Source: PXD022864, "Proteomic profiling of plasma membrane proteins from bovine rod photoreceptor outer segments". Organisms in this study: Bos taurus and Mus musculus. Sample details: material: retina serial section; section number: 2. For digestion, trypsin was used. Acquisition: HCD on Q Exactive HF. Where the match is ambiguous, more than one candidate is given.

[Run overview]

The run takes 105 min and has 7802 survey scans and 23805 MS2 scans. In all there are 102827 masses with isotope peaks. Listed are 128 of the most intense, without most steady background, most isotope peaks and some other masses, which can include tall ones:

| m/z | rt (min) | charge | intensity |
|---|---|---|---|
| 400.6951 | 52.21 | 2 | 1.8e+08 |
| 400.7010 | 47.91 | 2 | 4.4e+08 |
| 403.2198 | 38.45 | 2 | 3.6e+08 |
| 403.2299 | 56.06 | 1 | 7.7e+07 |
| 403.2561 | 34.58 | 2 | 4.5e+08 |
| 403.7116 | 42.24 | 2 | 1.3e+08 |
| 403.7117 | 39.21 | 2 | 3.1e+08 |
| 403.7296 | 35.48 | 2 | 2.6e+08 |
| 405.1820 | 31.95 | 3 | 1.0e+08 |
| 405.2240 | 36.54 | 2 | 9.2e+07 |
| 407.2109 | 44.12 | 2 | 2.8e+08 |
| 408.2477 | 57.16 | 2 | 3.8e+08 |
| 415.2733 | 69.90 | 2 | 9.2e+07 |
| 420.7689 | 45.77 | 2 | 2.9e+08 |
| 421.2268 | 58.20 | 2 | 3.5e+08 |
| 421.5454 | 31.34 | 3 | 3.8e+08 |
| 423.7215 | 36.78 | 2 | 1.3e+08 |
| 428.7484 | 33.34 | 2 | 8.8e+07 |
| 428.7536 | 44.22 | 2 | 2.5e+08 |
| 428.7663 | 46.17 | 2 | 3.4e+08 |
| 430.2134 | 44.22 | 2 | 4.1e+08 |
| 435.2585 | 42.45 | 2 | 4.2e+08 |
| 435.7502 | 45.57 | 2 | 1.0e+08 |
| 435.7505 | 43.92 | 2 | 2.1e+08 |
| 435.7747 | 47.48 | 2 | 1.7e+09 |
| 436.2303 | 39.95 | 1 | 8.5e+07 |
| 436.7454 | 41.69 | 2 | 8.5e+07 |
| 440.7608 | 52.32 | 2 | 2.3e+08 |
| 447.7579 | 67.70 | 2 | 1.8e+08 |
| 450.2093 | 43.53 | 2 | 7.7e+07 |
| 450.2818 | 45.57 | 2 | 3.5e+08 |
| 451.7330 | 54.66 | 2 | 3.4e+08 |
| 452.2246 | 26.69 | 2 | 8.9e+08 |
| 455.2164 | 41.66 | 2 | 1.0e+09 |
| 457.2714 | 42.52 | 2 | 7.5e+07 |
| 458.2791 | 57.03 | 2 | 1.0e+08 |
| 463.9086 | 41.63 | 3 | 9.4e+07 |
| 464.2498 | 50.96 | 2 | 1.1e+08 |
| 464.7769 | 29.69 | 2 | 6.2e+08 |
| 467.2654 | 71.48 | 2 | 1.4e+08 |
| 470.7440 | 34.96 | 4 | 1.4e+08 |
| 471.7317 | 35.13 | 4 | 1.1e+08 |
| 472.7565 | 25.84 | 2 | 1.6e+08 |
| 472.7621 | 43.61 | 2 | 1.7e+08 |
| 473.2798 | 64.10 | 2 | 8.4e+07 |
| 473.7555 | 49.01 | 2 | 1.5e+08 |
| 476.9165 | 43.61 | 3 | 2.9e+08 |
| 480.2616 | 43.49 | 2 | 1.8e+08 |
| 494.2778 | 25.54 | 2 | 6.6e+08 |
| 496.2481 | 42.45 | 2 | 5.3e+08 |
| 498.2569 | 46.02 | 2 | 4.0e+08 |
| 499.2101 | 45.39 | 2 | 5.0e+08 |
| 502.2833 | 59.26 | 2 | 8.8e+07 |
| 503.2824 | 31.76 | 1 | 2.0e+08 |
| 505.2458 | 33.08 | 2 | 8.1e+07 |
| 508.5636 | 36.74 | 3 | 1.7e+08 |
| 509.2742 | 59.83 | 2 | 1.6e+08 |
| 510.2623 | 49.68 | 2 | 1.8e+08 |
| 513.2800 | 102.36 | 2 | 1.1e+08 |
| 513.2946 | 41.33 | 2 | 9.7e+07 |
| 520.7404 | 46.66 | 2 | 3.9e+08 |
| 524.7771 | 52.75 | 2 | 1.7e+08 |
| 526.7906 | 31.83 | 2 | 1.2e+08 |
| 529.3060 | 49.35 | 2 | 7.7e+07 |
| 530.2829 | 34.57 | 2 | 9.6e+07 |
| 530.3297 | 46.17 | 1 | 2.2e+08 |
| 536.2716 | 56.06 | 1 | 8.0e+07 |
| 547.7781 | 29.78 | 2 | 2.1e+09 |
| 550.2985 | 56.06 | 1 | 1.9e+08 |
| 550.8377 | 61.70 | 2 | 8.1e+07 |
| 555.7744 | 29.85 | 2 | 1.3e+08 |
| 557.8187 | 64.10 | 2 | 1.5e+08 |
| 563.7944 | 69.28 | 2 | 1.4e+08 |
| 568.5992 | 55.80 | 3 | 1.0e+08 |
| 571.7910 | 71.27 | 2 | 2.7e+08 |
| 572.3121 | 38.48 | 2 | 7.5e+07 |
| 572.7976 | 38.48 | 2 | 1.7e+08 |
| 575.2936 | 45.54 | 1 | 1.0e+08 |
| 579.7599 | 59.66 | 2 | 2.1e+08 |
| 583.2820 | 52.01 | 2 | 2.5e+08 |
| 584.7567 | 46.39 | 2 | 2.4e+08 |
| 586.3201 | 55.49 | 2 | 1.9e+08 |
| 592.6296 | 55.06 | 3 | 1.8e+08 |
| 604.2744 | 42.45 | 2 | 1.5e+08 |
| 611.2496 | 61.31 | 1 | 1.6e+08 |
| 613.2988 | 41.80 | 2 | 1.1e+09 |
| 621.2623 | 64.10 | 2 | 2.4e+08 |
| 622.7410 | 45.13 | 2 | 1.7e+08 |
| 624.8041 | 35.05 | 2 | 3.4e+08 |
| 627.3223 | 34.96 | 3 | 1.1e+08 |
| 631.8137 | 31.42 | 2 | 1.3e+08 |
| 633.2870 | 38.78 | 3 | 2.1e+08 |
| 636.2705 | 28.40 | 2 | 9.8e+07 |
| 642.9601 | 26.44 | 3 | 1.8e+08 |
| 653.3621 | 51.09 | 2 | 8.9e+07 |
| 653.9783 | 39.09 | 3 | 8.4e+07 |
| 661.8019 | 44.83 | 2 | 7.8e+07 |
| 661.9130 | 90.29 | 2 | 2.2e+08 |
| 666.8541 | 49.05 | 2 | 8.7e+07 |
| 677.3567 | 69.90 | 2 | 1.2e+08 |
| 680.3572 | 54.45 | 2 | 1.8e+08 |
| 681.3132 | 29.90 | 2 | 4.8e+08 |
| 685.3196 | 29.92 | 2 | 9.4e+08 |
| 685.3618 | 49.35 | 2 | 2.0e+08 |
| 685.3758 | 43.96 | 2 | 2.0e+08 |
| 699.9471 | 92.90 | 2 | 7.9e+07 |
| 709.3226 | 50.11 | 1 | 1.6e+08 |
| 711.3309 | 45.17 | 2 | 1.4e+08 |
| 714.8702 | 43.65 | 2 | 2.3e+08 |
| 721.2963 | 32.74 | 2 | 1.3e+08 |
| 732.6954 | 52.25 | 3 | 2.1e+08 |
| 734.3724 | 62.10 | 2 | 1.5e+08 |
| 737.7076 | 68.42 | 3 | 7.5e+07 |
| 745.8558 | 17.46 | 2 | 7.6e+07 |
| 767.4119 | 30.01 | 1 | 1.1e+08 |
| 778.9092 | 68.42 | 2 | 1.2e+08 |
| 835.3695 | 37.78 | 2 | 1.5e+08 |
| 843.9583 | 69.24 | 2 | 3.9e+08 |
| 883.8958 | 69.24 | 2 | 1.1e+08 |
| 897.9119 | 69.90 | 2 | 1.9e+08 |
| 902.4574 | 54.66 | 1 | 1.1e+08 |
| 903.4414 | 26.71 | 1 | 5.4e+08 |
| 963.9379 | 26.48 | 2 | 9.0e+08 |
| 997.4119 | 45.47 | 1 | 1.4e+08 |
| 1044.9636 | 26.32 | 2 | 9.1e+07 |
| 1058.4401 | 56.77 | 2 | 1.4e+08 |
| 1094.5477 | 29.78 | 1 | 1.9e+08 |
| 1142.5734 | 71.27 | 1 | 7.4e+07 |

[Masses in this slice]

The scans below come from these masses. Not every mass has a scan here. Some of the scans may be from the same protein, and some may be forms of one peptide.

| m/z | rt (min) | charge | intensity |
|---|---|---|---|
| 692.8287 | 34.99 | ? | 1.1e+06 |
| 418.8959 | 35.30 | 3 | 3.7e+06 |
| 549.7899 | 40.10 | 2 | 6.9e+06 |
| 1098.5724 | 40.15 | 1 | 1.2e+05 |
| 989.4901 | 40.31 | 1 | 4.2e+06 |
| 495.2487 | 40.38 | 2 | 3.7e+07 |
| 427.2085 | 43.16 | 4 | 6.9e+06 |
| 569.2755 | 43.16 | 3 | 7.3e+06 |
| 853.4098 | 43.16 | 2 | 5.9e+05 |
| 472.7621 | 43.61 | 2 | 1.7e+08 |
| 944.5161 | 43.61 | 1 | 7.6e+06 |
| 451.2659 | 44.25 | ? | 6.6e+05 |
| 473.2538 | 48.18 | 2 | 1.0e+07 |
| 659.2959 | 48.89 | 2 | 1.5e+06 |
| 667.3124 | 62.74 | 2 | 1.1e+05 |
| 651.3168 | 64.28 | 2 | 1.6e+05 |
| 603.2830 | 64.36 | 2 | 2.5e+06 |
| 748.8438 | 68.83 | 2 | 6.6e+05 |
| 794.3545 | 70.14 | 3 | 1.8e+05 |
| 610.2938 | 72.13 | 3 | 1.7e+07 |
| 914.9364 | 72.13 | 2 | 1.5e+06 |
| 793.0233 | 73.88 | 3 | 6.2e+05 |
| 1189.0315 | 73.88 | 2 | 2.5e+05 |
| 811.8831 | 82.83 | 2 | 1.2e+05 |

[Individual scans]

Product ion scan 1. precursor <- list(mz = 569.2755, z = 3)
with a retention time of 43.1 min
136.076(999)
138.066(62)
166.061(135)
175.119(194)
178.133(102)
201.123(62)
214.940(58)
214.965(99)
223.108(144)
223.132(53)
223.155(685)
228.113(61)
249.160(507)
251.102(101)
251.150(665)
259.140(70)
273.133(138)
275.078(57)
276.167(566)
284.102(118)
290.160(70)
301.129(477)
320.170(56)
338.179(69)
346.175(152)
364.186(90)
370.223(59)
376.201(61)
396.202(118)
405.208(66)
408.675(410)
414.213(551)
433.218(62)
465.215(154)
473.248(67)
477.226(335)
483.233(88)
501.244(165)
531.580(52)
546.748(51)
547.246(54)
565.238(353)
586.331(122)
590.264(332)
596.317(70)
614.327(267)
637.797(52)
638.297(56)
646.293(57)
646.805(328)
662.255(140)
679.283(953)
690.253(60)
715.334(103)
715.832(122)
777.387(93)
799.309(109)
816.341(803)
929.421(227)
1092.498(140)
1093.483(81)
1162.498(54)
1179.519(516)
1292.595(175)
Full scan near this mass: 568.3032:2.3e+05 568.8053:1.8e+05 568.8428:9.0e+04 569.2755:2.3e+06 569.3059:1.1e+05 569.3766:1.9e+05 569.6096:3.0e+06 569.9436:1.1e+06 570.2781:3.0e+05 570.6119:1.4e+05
Suggested sequence: IYHLSYLHNC[Carbamidomethyl]ETR
Match probability: 99%
Could also be: none in contention
From: Rod cGMP-specific 3',5'-cyclic phosphodiesterase subunit beta (Pde6b, P23440)
Annotation:
  136.076 immonium Y
  175.119 y1
  201.123 int LS
  223.108 int SY-CO
  223.155 int HL-CO
  249.160 a2
  251.102 int SY
  251.150 int HL
  273.133 int YH-CO
  275.078 int NC[Carbamidomethyl]
  276.167 y2
  301.129 int YH
  320.170 int HLS-H2O
  338.179 int HLS
  346.175 int LSY-H2O
  364.186 int LSY
  396.202 b3-H2O
  405.208 y3
  408.675 y6++
  414.213 b3
  465.215 y7++
  477.226 y11+++
  501.244 int YHLS
  531.580 y12+++
  546.748 y8++
  547.246 y8++ isotope
  565.238 y4
  586.331 a5
  590.264 y9++
  596.317 b5-H2O
  614.327 b5
  637.797 y10-H2O++
  638.297 y10-NH3++
  646.805 y10++
  662.255 y5-NH3
  679.283 y5
  715.334 y11++
  715.832 b11++
  777.387 b6
  799.309 y6-NH3
  816.341 y6
  929.421 y7
  1092.498 y8
  1162.498 y9-NH3
  1179.519 y9
  1292.595 y10

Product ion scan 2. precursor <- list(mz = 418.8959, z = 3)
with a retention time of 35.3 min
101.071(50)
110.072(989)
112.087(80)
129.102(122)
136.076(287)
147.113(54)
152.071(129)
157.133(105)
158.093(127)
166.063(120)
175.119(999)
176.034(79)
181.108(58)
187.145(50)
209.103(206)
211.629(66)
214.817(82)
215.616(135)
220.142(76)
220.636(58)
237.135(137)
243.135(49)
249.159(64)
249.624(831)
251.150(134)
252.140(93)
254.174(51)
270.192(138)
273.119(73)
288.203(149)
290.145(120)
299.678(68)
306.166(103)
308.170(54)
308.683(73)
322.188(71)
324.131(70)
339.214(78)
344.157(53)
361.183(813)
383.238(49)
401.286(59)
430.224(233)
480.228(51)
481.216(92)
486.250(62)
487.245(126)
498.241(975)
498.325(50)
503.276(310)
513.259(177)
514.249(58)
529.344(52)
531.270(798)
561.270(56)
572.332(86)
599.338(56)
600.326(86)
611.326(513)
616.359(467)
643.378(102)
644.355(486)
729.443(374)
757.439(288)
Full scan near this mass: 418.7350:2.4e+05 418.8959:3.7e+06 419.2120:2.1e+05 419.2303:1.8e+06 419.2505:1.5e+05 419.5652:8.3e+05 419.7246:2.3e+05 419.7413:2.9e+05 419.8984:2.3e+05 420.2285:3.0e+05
Suggested sequence: RLC[Carbamidomethyl]TILHADR
Match probability: 99%
Could also be: none in contention
From: Rod cGMP-specific 3',5'-cyclic phosphodiesterase subunit beta (Pde6b, P23440)
Annotation:
  110.072 immonium H
  112.087 immonium R-NH3
  158.093 y1-NH3
  175.119 y1
  181.108 int HA-CO
  209.103 int HA
  215.616 b3++
  249.624 y4++
  251.150 int LH
  270.192 b2
  273.119 y2-NH3
  290.145 y2
  306.166 y5++
  322.188 int LHA
  324.131 int HAD
  344.157 y3-NH3
  361.183 y3
  430.224 b3
  480.228 y4-H2O
  481.216 y4-NH3
  498.241 y4
  503.276 a4
  513.259 b4-H2O
  514.249 b4-NH3
  531.270 b4
  611.326 y5
  616.359 a5
  644.355 b5
  729.443 a6
  757.439 b6

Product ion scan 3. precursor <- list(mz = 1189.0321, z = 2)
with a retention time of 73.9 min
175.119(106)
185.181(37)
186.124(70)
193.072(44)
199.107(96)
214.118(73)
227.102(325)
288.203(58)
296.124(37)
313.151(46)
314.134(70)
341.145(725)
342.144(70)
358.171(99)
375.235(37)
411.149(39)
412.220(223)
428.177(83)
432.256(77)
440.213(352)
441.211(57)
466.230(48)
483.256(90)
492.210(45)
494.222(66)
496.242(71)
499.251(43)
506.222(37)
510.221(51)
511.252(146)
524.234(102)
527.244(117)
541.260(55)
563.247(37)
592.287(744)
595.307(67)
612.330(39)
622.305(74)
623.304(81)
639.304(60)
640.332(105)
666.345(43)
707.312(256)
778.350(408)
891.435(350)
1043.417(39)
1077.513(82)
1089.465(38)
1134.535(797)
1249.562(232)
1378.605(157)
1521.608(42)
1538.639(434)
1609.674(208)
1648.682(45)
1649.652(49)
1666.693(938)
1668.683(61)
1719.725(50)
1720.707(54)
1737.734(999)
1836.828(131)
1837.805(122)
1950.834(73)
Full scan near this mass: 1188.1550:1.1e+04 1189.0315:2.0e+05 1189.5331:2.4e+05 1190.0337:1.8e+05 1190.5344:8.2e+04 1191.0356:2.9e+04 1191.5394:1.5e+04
Suggested sequence: LSPENVAGAC[Carbamidomethyl]EDGWLADC[Carbamidomethyl]GSLR
Match probability: 99%
Could also be: none in contention
From: Rod cGMP-specific 3',5'-cyclic phosphodiesterase subunit beta (Pde6b, P23440)
Annotation:
  175.119 y1
  186.124 int NV-CO
  199.107 int PE-CO
  214.118 int NV
  227.102 int PE
  288.203 y2
  296.124 int SPE-H2O
  314.134 int SPE
  341.145 int PEN
  375.235 y3
  428.177 int SPEN
  432.256 y4
  440.213 int PENV
  511.252 int PENVA
  524.234 b5-NH3
  541.260 b5
  592.287 y5
  623.304 b6-NH3
  640.332 b6
  707.312 y6
  778.350 y7
  891.435 y8
  1077.513 y9
  1134.535 y10
  1249.562 y11
  1378.605 y12
  1521.608 y13-NH3
  1538.639 y13
  1609.674 y14
  1648.682 y15-H2O
  1666.693 y15
  1719.725 y16-H2O
  1720.707 y16-NH3
  1737.734 y16
  1950.834 y18

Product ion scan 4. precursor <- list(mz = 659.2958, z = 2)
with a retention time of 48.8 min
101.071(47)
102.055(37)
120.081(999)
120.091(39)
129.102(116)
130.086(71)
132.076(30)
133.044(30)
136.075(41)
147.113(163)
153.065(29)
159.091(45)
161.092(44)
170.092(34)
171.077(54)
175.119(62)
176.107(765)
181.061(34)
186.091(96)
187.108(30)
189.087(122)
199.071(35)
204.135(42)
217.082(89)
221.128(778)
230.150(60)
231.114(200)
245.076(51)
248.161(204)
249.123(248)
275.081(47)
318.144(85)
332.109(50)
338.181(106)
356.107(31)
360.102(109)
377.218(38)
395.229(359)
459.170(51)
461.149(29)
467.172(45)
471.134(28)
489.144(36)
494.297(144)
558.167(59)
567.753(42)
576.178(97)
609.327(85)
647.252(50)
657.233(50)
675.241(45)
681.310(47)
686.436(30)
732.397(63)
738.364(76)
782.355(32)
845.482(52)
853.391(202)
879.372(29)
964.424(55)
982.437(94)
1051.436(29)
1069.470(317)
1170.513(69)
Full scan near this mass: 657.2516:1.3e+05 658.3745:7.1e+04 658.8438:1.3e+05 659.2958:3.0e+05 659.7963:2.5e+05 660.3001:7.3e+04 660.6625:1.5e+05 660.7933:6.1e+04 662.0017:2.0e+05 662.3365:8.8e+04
Suggested sequence: FTSEDEDVFTK
Match probability: 99%
Could also be: none in contention
From: Rod cGMP-specific 3',5'-cyclic phosphodiesterase subunit beta (Pde6b, P23440)
Annotation:
  102.055 immonium E
  120.081 immonium F
  129.102 y1-H2O
  130.086 y1-NH3
  147.113 y1
  161.092 int TS-CO
  171.077 int TS-H2O
  189.087 int TS
  199.071 int SE-H2O
  217.082 int SE
  221.128 a2
  230.150 y2-H2O
  231.114 b2-H2O
  245.076 int ED
  248.161 y2
  249.123 b2
  318.144 b3-H2O
  332.109 int SED
  360.102 int DED
  377.218 y3-H2O
  395.229 y3
  459.170 int DEDV
  461.149 int SEDE
  489.144 int EDED
  494.297 y4
  609.327 y5
  738.364 y6
  853.391 y7
  964.424 y8-H2O
  982.437 y8
  1069.470 y9
  1170.513 y10

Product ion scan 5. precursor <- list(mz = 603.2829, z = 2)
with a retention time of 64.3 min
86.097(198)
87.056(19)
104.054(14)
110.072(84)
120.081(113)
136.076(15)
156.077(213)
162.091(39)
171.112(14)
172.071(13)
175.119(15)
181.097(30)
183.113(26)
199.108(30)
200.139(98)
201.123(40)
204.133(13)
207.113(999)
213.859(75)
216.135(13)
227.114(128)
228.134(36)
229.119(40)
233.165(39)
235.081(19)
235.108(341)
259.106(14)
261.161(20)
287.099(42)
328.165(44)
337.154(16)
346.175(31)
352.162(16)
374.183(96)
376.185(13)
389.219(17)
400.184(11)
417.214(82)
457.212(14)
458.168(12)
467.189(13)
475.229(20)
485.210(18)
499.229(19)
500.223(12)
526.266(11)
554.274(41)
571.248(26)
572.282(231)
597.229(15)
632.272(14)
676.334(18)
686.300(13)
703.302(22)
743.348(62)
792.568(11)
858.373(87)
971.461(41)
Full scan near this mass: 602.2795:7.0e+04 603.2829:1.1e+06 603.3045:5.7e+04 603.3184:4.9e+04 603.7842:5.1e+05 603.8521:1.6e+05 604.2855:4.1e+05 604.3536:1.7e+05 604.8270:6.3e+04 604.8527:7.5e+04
Suggested sequence: SFLDGNPTFAH
Match probability: 99%
Could also be: none in contention
From: Rod cGMP-specific 3',5'-cyclic phosphodiesterase subunit beta (Pde6b, P23440)
Annotation:
  86.097 immonium L/I
  87.056 immonium N
  110.072 immonium H
  120.081 immonium F
  156.077 y1
  171.112 int PT-CO
  172.071 int GN
  181.097 int PT-H2O
  199.108 int PT
  201.123 int LD-CO
  207.113 a2
  227.114 y2
  229.119 int LD
  233.165 int FL-CO
  235.108 b2
  261.161 int FL
  287.099 int DGN
  328.165 int PTF-H2O
  346.175 int PTF
  374.183 y3
  376.185 int FLD
  400.184 int LDGN
  417.214 int PTFA
  475.229 y4
  554.274 y5-H2O
  572.282 y5
  743.348 y7
  858.373 y8
  971.461 y9

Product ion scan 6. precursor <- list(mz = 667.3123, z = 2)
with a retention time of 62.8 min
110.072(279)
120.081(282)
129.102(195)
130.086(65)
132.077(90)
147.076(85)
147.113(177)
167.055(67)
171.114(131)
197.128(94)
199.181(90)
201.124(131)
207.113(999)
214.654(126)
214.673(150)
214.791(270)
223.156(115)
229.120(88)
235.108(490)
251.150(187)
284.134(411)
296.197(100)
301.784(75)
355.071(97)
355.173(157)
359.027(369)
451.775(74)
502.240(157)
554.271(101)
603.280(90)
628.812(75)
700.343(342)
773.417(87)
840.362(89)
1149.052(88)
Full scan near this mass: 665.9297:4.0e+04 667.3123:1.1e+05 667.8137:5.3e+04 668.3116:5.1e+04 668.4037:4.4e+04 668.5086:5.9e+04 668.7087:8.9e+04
Against scan 5, this peptide measures about 128.06 Da heavier. Recurring here: scan 5's b2. Shifted by that mass: scan 5's y1 to 284.134 (y2 here), y2 to 355.173 (y3 here), y3 to 502.240 (y4 here), y4 to 603.280 (y5 here), y5 to 700.343 (y6 here).
Suggested sequence: SFLDGNPTFAHQ
Match probability: 99%
Could also be: none in contention
From: Rod cGMP-specific 3',5'-cyclic phosphodiesterase subunit beta (Pde6b, P23440)
Annotation:
  110.072 immonium H
  120.081 immonium F
  147.076 y1
  201.124 int LD-CO
  207.113 a2
  229.120 int LD
  235.108 b2
  284.134 y2
  355.173 y3
  502.240 y4
  554.271 int PTFAH
  603.280 y5
  700.343 y6

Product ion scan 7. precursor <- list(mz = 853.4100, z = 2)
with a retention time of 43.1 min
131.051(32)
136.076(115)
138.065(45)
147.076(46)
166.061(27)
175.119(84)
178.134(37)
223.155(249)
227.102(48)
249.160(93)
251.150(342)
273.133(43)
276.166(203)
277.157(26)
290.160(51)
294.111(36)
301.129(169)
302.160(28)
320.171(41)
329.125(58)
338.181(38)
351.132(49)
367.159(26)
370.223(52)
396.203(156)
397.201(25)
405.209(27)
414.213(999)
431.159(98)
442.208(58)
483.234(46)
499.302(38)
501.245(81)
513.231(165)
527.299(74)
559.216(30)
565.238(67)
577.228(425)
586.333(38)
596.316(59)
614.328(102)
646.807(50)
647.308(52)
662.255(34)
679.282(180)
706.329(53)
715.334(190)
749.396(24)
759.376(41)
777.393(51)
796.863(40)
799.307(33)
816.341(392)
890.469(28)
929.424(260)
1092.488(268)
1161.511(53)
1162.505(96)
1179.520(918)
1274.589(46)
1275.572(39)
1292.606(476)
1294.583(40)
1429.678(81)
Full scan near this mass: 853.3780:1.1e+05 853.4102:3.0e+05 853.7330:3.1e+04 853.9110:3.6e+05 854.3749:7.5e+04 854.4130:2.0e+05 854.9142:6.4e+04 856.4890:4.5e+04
The same neutral mass as scan 1, in a different charge state and at about the same time. Shared peaks include that scan's y5, y6, y7, y8, y9, y10, y10++ and y11++.
Suggested sequence: IYHLSYLHNC[Carbamidomethyl]ETR
Match probability: 99%
Could also be: none in contention
From: Rod cGMP-specific 3',5'-cyclic phosphodiesterase subunit beta (Pde6b, P23440)
Annotation:
  136.076 immonium Y
  175.119 y1
  223.155 int HL-CO
  249.160 a2
  251.150 int HL
  273.133 int YH-CO
  276.166 y2
  277.157 b2
  301.129 int YH
  320.171 int HLS-H2O
  338.181 int HLS
  396.203 b3-H2O
  405.209 y3
  414.213 b3
  499.302 a4
  501.245 int YHLS
  527.299 b4
  565.238 y4
  586.333 a5
  596.316 b5-H2O
  614.328 b5
  646.807 y10++
  647.308 y10++ isotope
  662.255 y5-NH3
  679.282 y5
  706.329 y11-H2O++
  715.334 y11++
  749.396 a6
  759.376 b6-H2O
  777.393 b6
  796.863 y12++
  799.307 y6-NH3
  816.341 y6
  890.469 b7
  929.424 y7
  1092.488 y8
  1161.511 y9-H2O
  1179.520 y9
  1274.589 y10-H2O
  1275.572 y10-NH3
  1292.606 y10

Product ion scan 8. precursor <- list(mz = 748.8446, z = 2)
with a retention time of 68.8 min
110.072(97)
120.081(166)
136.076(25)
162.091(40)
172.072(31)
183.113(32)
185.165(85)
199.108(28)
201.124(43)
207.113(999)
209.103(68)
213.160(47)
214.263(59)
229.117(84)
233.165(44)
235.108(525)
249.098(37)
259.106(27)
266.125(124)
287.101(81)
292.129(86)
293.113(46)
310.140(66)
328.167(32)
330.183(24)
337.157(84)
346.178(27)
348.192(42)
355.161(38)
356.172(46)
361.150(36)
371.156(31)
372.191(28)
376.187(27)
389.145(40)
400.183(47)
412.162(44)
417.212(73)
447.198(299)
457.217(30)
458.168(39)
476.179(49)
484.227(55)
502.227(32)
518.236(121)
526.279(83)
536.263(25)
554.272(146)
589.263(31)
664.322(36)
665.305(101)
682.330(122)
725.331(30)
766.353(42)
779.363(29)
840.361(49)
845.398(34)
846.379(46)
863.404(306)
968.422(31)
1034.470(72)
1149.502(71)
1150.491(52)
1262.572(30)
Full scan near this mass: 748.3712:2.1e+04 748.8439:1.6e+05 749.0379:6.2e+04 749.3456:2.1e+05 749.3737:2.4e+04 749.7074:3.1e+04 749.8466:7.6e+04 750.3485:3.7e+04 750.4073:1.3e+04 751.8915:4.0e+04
Compared with scan 6, the neutral mass is about 163.06 Da heavier. Shared peaks include scan 6's b2. Moved by the same mass: scan 6's y1 to 310.140 (y2 here), y2 to 447.198 (y3 here), y3 to 518.236 (y4 here), y4 to 665.305 (y5 here), y5 to 766.353 (y6 here).
Suggested sequence: SFLDGNPTFAHQY
Match probability: 99%
Could also be: none in contention
From: Rod cGMP-specific 3',5'-cyclic phosphodiesterase subunit beta (Pde6b, P23440)
Annotation:
  110.072 immonium H
  120.081 immonium F
  136.076 immonium Y
  172.072 int GN
  199.108 int PT
  201.124 int LD-CO
  207.113 a2
  209.103 int AH
  229.117 int LD
  235.108 b2
  266.125 int HQ
  287.101 int DGN
  292.129 y2-H2O
  293.113 y2-NH3
  310.140 y2
  328.167 int PTF-H2O
  330.183 b3-H2O
  346.178 int PTF
  348.192 b3
  356.172 int FAH
  376.187 int FLD
  400.183 int LDGN
  417.212 int PTFA
  447.198 y3
  457.217 int TFAH
  502.227 b5-H2O
  518.236 y4
  554.272 int PTFAH
  665.305 y5
  682.330 int PTFAHQ
  766.353 y6
  845.398 y7-H2O
  846.379 y7-NH3
  863.404 y7
  1034.470 y9
  1149.502 y10
  1262.572 y11

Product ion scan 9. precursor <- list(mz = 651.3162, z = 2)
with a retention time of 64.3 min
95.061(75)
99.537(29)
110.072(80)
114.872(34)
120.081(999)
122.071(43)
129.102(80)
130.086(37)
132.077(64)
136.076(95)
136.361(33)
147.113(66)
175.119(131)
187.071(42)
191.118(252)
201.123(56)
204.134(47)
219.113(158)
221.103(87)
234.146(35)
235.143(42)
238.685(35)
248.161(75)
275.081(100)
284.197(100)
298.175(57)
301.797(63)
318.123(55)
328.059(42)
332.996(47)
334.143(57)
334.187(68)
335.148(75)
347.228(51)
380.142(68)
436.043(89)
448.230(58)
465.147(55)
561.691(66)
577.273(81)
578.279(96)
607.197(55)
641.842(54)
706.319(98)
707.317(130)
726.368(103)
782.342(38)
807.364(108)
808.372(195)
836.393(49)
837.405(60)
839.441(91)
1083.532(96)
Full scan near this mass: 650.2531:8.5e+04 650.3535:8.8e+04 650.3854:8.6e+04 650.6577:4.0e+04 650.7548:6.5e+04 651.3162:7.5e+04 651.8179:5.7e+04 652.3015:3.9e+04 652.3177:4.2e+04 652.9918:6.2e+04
Suggested sequence: FADELTDYVTK
Match probability: 99%
Could also be: none in contention
From: Rod cGMP-specific 3',5'-cyclic phosphodiesterase subunit beta (Pde6b, P23440)
Annotation:
  120.081 immonium F
  129.102 y1-H2O
  130.086 y1-NH3
  136.076 immonium Y
  147.113 y1
  187.071 int AD
  191.118 a2
  201.123 int VT
  219.113 b2
  248.161 y2
  334.143 b3
  347.228 y3
  726.368 y6
  839.441 y7
  1083.532 y9

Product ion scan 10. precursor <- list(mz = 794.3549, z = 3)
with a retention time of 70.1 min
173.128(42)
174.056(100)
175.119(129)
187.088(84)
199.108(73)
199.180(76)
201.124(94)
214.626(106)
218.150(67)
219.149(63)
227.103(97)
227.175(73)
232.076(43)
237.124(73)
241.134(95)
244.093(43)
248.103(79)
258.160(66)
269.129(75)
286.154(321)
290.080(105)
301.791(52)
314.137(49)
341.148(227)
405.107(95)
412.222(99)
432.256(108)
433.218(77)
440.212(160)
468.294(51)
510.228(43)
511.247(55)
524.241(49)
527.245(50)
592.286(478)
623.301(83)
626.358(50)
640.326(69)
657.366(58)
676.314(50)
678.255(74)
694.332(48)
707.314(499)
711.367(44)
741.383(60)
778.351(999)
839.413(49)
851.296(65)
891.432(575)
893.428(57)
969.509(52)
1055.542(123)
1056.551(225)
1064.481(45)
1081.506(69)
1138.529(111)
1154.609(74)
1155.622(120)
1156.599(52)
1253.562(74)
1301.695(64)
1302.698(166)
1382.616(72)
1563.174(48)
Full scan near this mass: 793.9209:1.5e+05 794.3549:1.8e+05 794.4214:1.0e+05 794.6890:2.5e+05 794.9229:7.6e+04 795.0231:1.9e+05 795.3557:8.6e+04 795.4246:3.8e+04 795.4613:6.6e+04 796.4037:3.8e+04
Relative to scan 3, this peptide measures about 3.99 Da heavier. Recurring here: that scan's b6, y1, y4, y5, y6, y7 and y8. Shifted by that mass: that scan's y9 to 1081.506, y10 to 1138.529, y11 to 1253.562, y12 to 1382.616.
Suggested sequence: LSPENVAGAC[Carbamidomethyl]EDGW[Trp->Kynurenin]LADC[Carbamidomethyl]GSLR
Match probability: 90%
Could also be: none in contention
From: Rod cGMP-specific 3',5'-cyclic phosphodiesterase subunit beta (Pde6b, P23440)
Annotation:
  173.128 a2
  175.119 y1
  199.108 int PE-CO
  201.124 b2
  227.103 int PE
  232.076 int AC[Carbamidomethyl]
  244.093 int EN
  248.103 int GW[Trp->Kynurenin]
  290.080 int C[Carbamidomethyl]E
  341.148 int PEN
  405.107 int C[Carbamidomethyl]ED
  432.256 y4
  440.212 int PENV
  511.247 int PENVA
  524.241 b5-NH3
  592.286 y5
  623.301 b6-NH3
  640.326 b6
  694.332 b7-NH3
  707.314 y6
  711.367 b7
  778.351 y7
  839.413 b9
  891.432 y8
  1064.481 y9-NH3
  1081.506 y9
  1138.529 y10
  1253.562 y11
  1382.616 y12

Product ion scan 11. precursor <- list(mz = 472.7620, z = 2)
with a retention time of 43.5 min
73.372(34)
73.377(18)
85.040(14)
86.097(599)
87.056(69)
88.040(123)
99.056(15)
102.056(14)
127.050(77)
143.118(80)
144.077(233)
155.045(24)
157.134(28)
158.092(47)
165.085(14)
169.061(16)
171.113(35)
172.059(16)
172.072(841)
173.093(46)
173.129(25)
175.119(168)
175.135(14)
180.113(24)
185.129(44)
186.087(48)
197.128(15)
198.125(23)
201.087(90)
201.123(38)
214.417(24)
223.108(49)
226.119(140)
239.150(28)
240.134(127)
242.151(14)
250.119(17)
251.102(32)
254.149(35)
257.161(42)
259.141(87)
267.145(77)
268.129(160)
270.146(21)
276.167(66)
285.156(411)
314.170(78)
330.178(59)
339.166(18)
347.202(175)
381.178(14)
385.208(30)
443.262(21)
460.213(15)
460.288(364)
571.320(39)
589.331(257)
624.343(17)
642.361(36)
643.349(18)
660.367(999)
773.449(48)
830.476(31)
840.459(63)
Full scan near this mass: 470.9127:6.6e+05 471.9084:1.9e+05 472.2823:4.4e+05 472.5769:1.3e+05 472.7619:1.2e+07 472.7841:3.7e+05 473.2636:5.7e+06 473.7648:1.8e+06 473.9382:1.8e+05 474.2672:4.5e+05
Suggested sequence: NGIAELATR
Match probability: 99%
Could also be: none in contention
From: Rod cGMP-specific 3',5'-cyclic phosphodiesterase subunit beta (Pde6b, P23440) (or a close relative)
Annotation:
  86.097 immonium L/I
  87.056 a1
  102.056 immonium E
  143.118 int GI-CO
  144.077 a2
  155.045 b2-NH3
  157.134 int IA-CO
  158.092 y1-NH3
  171.113 int GI
  172.072 b2
  173.093 int AT
  175.119 y1
  185.129 int IA
  201.087 int AE
  242.151 int GIA
  257.161 a3
  259.141 y2-NH3
  267.145 b3-H2O
  268.129 b3-NH3
  276.167 y2
  285.156 b3
  314.170 int IAE
  330.178 y3-NH3
  339.166 b4-NH3
  347.202 y3
  385.208 int AELA
  443.262 y4-NH3
  460.288 y4
  571.320 y5-H2O
  589.331 y5
  642.361 y6-H2O
  660.367 y6
  773.449 y7
  830.476 y8

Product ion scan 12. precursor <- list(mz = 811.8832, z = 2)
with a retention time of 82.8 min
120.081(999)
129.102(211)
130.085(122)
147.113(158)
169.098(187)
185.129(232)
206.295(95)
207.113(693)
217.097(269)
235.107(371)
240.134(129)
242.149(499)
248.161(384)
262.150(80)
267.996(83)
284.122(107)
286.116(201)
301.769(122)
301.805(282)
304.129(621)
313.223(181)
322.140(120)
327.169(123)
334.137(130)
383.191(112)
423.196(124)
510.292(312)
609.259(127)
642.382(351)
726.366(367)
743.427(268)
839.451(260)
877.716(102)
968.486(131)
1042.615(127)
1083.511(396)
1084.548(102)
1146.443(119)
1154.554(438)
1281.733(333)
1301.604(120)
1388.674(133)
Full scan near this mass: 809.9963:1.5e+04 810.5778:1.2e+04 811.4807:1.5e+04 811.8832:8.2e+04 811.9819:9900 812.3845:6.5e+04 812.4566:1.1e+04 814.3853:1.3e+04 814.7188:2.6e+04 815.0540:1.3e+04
Against scan 9, the neutral mass is about 321.13 Da heavier. Shared peaks include that scan's y1, y2, y6, y7 and y9.
Suggested sequence: FSSFADELTDYVTK
Match probability: 99%
Could also be: none in contention
From: Rod cGMP-specific 3',5'-cyclic phosphodiesterase subunit beta (Pde6b, P23440)
Annotation:
  120.081 immonium F
  129.102 y1-H2O
  130.085 y1-NH3
  147.113 y1
  207.113 a2
  217.097 b2-H2O
  235.107 b2
  248.161 y2
  304.129 b3-H2O
  322.140 b3
  334.137 int FAD
  510.292 y4
  726.366 y6
  839.451 y7
  968.486 y8
  1083.511 y9
  1154.554 y10
  1388.674 y12

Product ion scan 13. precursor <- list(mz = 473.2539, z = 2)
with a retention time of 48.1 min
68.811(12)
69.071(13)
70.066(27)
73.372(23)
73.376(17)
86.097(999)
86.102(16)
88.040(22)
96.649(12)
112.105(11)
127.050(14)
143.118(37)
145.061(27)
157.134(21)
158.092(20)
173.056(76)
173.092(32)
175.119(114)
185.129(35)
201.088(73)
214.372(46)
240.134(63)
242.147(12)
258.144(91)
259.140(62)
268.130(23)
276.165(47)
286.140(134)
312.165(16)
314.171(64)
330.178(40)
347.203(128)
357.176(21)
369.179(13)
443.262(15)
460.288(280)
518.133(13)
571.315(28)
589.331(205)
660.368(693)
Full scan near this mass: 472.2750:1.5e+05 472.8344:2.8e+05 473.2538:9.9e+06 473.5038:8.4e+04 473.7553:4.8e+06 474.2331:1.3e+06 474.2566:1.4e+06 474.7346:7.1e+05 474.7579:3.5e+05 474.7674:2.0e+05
Against scan 11, this peptide measures about 0.98 Da heavier. The peaks in common include scan 11's y1, y2, y3, y4, y5 and y6. Shifted by that mass: scan 11's b2 to 173.056, b3 to 286.140.
Suggested sequence: N[Deamidated]GIAELATR
Match probability: 99%
Could also be: none in contention
From: Rod cGMP-specific 3',5'-cyclic phosphodiesterase subunit beta (Pde6b, P23440) (or a close relative)
Annotation:
  86.097 immonium L/I
  88.040 a1
  145.061 a2
  157.134 int IA-CO
  158.092 y1-NH3
  173.056 b2
  173.092 int AT
  175.119 y1
  185.129 int IA
  201.088 int AE
  242.147 int GIA
  258.144 a3
  259.140 y2-NH3
  268.130 b3-H2O
  276.165 y2
  286.140 b3
  314.171 int IAE
  330.178 y3-NH3
  347.203 y3
  357.176 b4
  443.262 y4-NH3
  460.288 y4
  571.315 y5-H2O
  589.331 y5
  660.368 y6

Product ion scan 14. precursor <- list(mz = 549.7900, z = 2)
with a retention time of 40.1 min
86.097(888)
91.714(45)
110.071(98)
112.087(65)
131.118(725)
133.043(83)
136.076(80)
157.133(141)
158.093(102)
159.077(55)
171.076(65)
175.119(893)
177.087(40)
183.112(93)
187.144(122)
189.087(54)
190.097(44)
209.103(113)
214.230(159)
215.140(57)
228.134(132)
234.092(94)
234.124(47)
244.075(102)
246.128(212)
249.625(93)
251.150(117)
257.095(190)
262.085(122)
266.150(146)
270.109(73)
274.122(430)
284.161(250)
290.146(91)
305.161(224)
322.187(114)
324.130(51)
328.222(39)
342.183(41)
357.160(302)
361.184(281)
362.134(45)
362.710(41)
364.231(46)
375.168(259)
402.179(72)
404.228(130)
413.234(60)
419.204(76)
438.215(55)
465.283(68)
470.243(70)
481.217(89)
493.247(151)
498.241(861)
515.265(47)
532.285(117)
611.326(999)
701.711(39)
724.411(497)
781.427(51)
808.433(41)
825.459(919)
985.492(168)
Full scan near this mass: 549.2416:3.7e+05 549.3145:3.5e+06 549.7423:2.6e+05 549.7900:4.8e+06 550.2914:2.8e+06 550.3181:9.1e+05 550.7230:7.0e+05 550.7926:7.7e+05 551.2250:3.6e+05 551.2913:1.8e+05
Compared with scan 2, the neutral mass is about 156.10 Da lighter. Recurring here: that scan's y1, y2, y3, y4, y4++ and y5. Moved by the same mass: scan 2's b3 to 274.122 (b2 here), b4 to 375.168 (b3 here).
Suggested sequence: LC[Carbamidomethyl]TILHADR
Match probability: 99%
Could also be: none in contention
From: Rod cGMP-specific 3',5'-cyclic phosphodiesterase subunit beta (Pde6b, P23440)
Annotation:
  86.097 immonium L/I
  110.071 immonium H
  112.087 immonium R-NH3
  133.043 immonium C(cam)
  158.093 y1-NH3
  175.119 y1
  187.144 int TI-CO
  209.103 int HA
  215.140 int TI
  234.092 int C[Carbamidomethyl]T-CO
  244.075 int C[Carbamidomethyl]T-H2O
  246.128 a2
  249.625 y4++
  251.150 int LH
  262.085 int C[Carbamidomethyl]T
  274.122 b2
  290.146 y2
  322.187 int LHA
  324.130 int HAD
  328.222 int TIL
  357.160 b3-H2O
  361.184 y3
  362.710 y6++
  375.168 b3
  404.228 y7-H2O++
  413.234 y7++
  465.283 int TILH
  470.243 b4-H2O
  481.217 y4-NH3
  493.247 y8++
  498.241 y4
  611.326 y5
  724.411 y6
  808.433 y7-NH3
  825.459 y7
  985.492 y8

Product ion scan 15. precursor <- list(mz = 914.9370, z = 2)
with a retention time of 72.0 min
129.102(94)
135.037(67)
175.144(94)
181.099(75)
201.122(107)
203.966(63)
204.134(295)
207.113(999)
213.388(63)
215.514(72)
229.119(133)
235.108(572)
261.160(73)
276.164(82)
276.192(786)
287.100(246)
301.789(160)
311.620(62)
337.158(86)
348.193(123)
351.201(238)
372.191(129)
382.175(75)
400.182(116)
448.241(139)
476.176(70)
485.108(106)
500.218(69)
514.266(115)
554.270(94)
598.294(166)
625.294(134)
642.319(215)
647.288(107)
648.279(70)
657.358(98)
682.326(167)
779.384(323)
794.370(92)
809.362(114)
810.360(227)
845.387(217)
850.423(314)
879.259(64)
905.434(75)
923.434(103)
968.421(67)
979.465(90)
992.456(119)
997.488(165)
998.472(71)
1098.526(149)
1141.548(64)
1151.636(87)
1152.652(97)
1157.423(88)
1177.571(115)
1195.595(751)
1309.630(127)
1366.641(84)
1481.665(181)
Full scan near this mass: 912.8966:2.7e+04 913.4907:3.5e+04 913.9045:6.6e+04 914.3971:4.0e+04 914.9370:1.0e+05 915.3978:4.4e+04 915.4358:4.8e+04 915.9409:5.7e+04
Relative to scan 8, the neutral mass is about 332.18 Da heavier. Shared peaks include scan 8's b2 and b3. Shifted by that mass: that scan's y2 to 642.319 (y5 here), y3 to 779.384 (y6 here), y4 to 850.423 (y7 here), y5 to 997.488 (y8 here), y6 to 1098.526 (y9 here).
Suggested sequence: SFLDGNPTFAHQYFGK
Match probability: 99%
Could also be: none in contention
From: Rod cGMP-specific 3',5'-cyclic phosphodiesterase subunit beta (Pde6b, P23440)
Annotation:
  129.102 y1-H2O
  201.122 int LD-CO
  204.134 y2
  207.113 a2
  229.119 int LD
  235.108 b2
  261.160 int FL
  287.100 int DGN
  348.193 b3
  351.201 y3
  400.182 int LDGN
  514.266 y4
  554.270 int PTFAH
  598.294 y10++
  625.294 y5-NH3
  642.319 y5
  682.326 int PTFAHQ
  779.384 y6
  850.423 y7
  979.465 b9
  997.488 y8
  1098.526 y9
  1177.571 y10-H2O
  1195.595 y10
  1309.630 y11
  1366.641 y12
  1481.665 y13

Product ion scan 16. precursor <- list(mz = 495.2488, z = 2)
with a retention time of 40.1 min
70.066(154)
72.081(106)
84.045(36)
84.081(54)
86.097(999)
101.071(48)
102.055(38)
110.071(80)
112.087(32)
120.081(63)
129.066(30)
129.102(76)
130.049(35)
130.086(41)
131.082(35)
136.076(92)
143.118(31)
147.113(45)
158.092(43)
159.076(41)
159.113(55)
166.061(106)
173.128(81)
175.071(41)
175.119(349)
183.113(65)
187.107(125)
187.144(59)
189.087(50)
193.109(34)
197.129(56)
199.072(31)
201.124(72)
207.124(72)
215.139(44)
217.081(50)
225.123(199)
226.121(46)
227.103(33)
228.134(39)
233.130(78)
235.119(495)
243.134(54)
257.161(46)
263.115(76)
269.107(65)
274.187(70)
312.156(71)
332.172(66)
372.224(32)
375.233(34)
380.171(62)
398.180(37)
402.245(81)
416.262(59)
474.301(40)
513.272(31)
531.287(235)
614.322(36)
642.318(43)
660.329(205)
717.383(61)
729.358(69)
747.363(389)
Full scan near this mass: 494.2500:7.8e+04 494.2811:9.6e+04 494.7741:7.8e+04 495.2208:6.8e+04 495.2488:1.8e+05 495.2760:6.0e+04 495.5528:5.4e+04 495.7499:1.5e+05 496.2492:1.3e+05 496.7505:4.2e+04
Suggested sequence: [Acetyl]-SLSEEQVR
Match probability: 99%
Could also be: none in contention
From: Rod cGMP-specific 3',5'-cyclic phosphodiesterase subunit beta (Pde6b, P23440)
Annotation:
  72.081 immonium V
  84.045 immonium E-H2O
  86.097 immonium L/I
  101.071 immonium Q
  102.055 a1
  112.087 immonium R-NH3
  130.049 b1
  158.092 y1-NH3
  173.128 int LS-CO
  175.119 y1
  183.113 int LS-H2O
  189.087 int SE-CO
  199.072 int SE-H2O
  201.124 int LS
  215.139 a2
  217.081 int SE
  225.123 b2-H2O
  228.134 int QV
  243.134 b2
  257.161 y2-NH3
  274.187 y2
  312.156 b3-H2O
  402.245 y3
  513.272 y4-H2O
  531.287 y4
  642.318 y5-H2O
  660.329 y5
  729.358 y6-H2O
  747.363 y6

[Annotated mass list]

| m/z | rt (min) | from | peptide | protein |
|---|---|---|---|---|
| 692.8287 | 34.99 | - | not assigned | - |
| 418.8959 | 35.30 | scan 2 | RLC[Carbamidomethyl]TILHADR | Pde6b |
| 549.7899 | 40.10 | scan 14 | LC[Carbamidomethyl]TILHADR | Pde6b |
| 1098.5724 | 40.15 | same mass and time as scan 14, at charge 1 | LC[Carbamidomethyl]TILHADR | Pde6b |
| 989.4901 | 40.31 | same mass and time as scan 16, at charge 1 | [Acetyl]-SLSEEQVR | Pde6b |
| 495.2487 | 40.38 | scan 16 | [Acetyl]-SLSEEQVR | Pde6b |
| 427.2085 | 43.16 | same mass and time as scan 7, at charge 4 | IYHLSYLHNC[Carbamidomethyl]ETR | Pde6b |
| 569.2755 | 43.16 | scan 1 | IYHLSYLHNC[Carbamidomethyl]ETR | Pde6b |
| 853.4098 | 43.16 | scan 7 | IYHLSYLHNC[Carbamidomethyl]ETR | Pde6b |
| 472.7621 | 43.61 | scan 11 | NGIAELATR | Pde6b (or a close relative) |
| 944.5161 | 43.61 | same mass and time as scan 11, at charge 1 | NGIAELATR | Pde6b (or a close relative) |
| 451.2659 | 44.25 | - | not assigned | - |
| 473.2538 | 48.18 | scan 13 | N[Deamidated]GIAELATR | Pde6b (or a close relative) |
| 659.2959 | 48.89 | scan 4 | FTSEDEDVFTK | Pde6b |
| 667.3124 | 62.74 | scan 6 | SFLDGNPTFAHQ | Pde6b |
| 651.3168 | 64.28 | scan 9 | FADELTDYVTK | Pde6b |
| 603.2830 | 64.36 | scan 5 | SFLDGNPTFAH | Pde6b |
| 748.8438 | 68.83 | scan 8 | SFLDGNPTFAHQY | Pde6b |
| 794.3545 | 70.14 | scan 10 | LSPENVAGAC[Carbamidomethyl]EDGW[Trp->Kynurenin]LADC[Carbamidomethyl]GSLR | Pde6b |
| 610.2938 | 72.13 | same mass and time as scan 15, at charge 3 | SFLDGNPTFAHQYFGK | Pde6b |
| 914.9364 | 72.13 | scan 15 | SFLDGNPTFAHQYFGK | Pde6b |
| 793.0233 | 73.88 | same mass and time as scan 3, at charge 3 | LSPENVAGAC[Carbamidomethyl]EDGWLADC[Carbamidomethyl]GSLR | Pde6b |
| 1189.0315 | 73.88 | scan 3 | LSPENVAGAC[Carbamidomethyl]EDGWLADC[Carbamidomethyl]GSLR | Pde6b |
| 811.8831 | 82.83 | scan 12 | FSSFADELTDYVTK | Pde6b |

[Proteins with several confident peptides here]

- Scans 1, 2, 3, 4, 5, 6, 7, 8, 9, 10, 11, 12, 13, 14, 15 and 16: 13 peptides of Rod cGMP-specific 3',5'-cyclic phosphodiesterase subunit beta (Pde6b, P23440). These scans cover residues 2-25, 27-48, 82-91, 101-109, 160-173, 201-211 and 222-234 of its 856 residues. 1 of the peptides could also come from a close relative.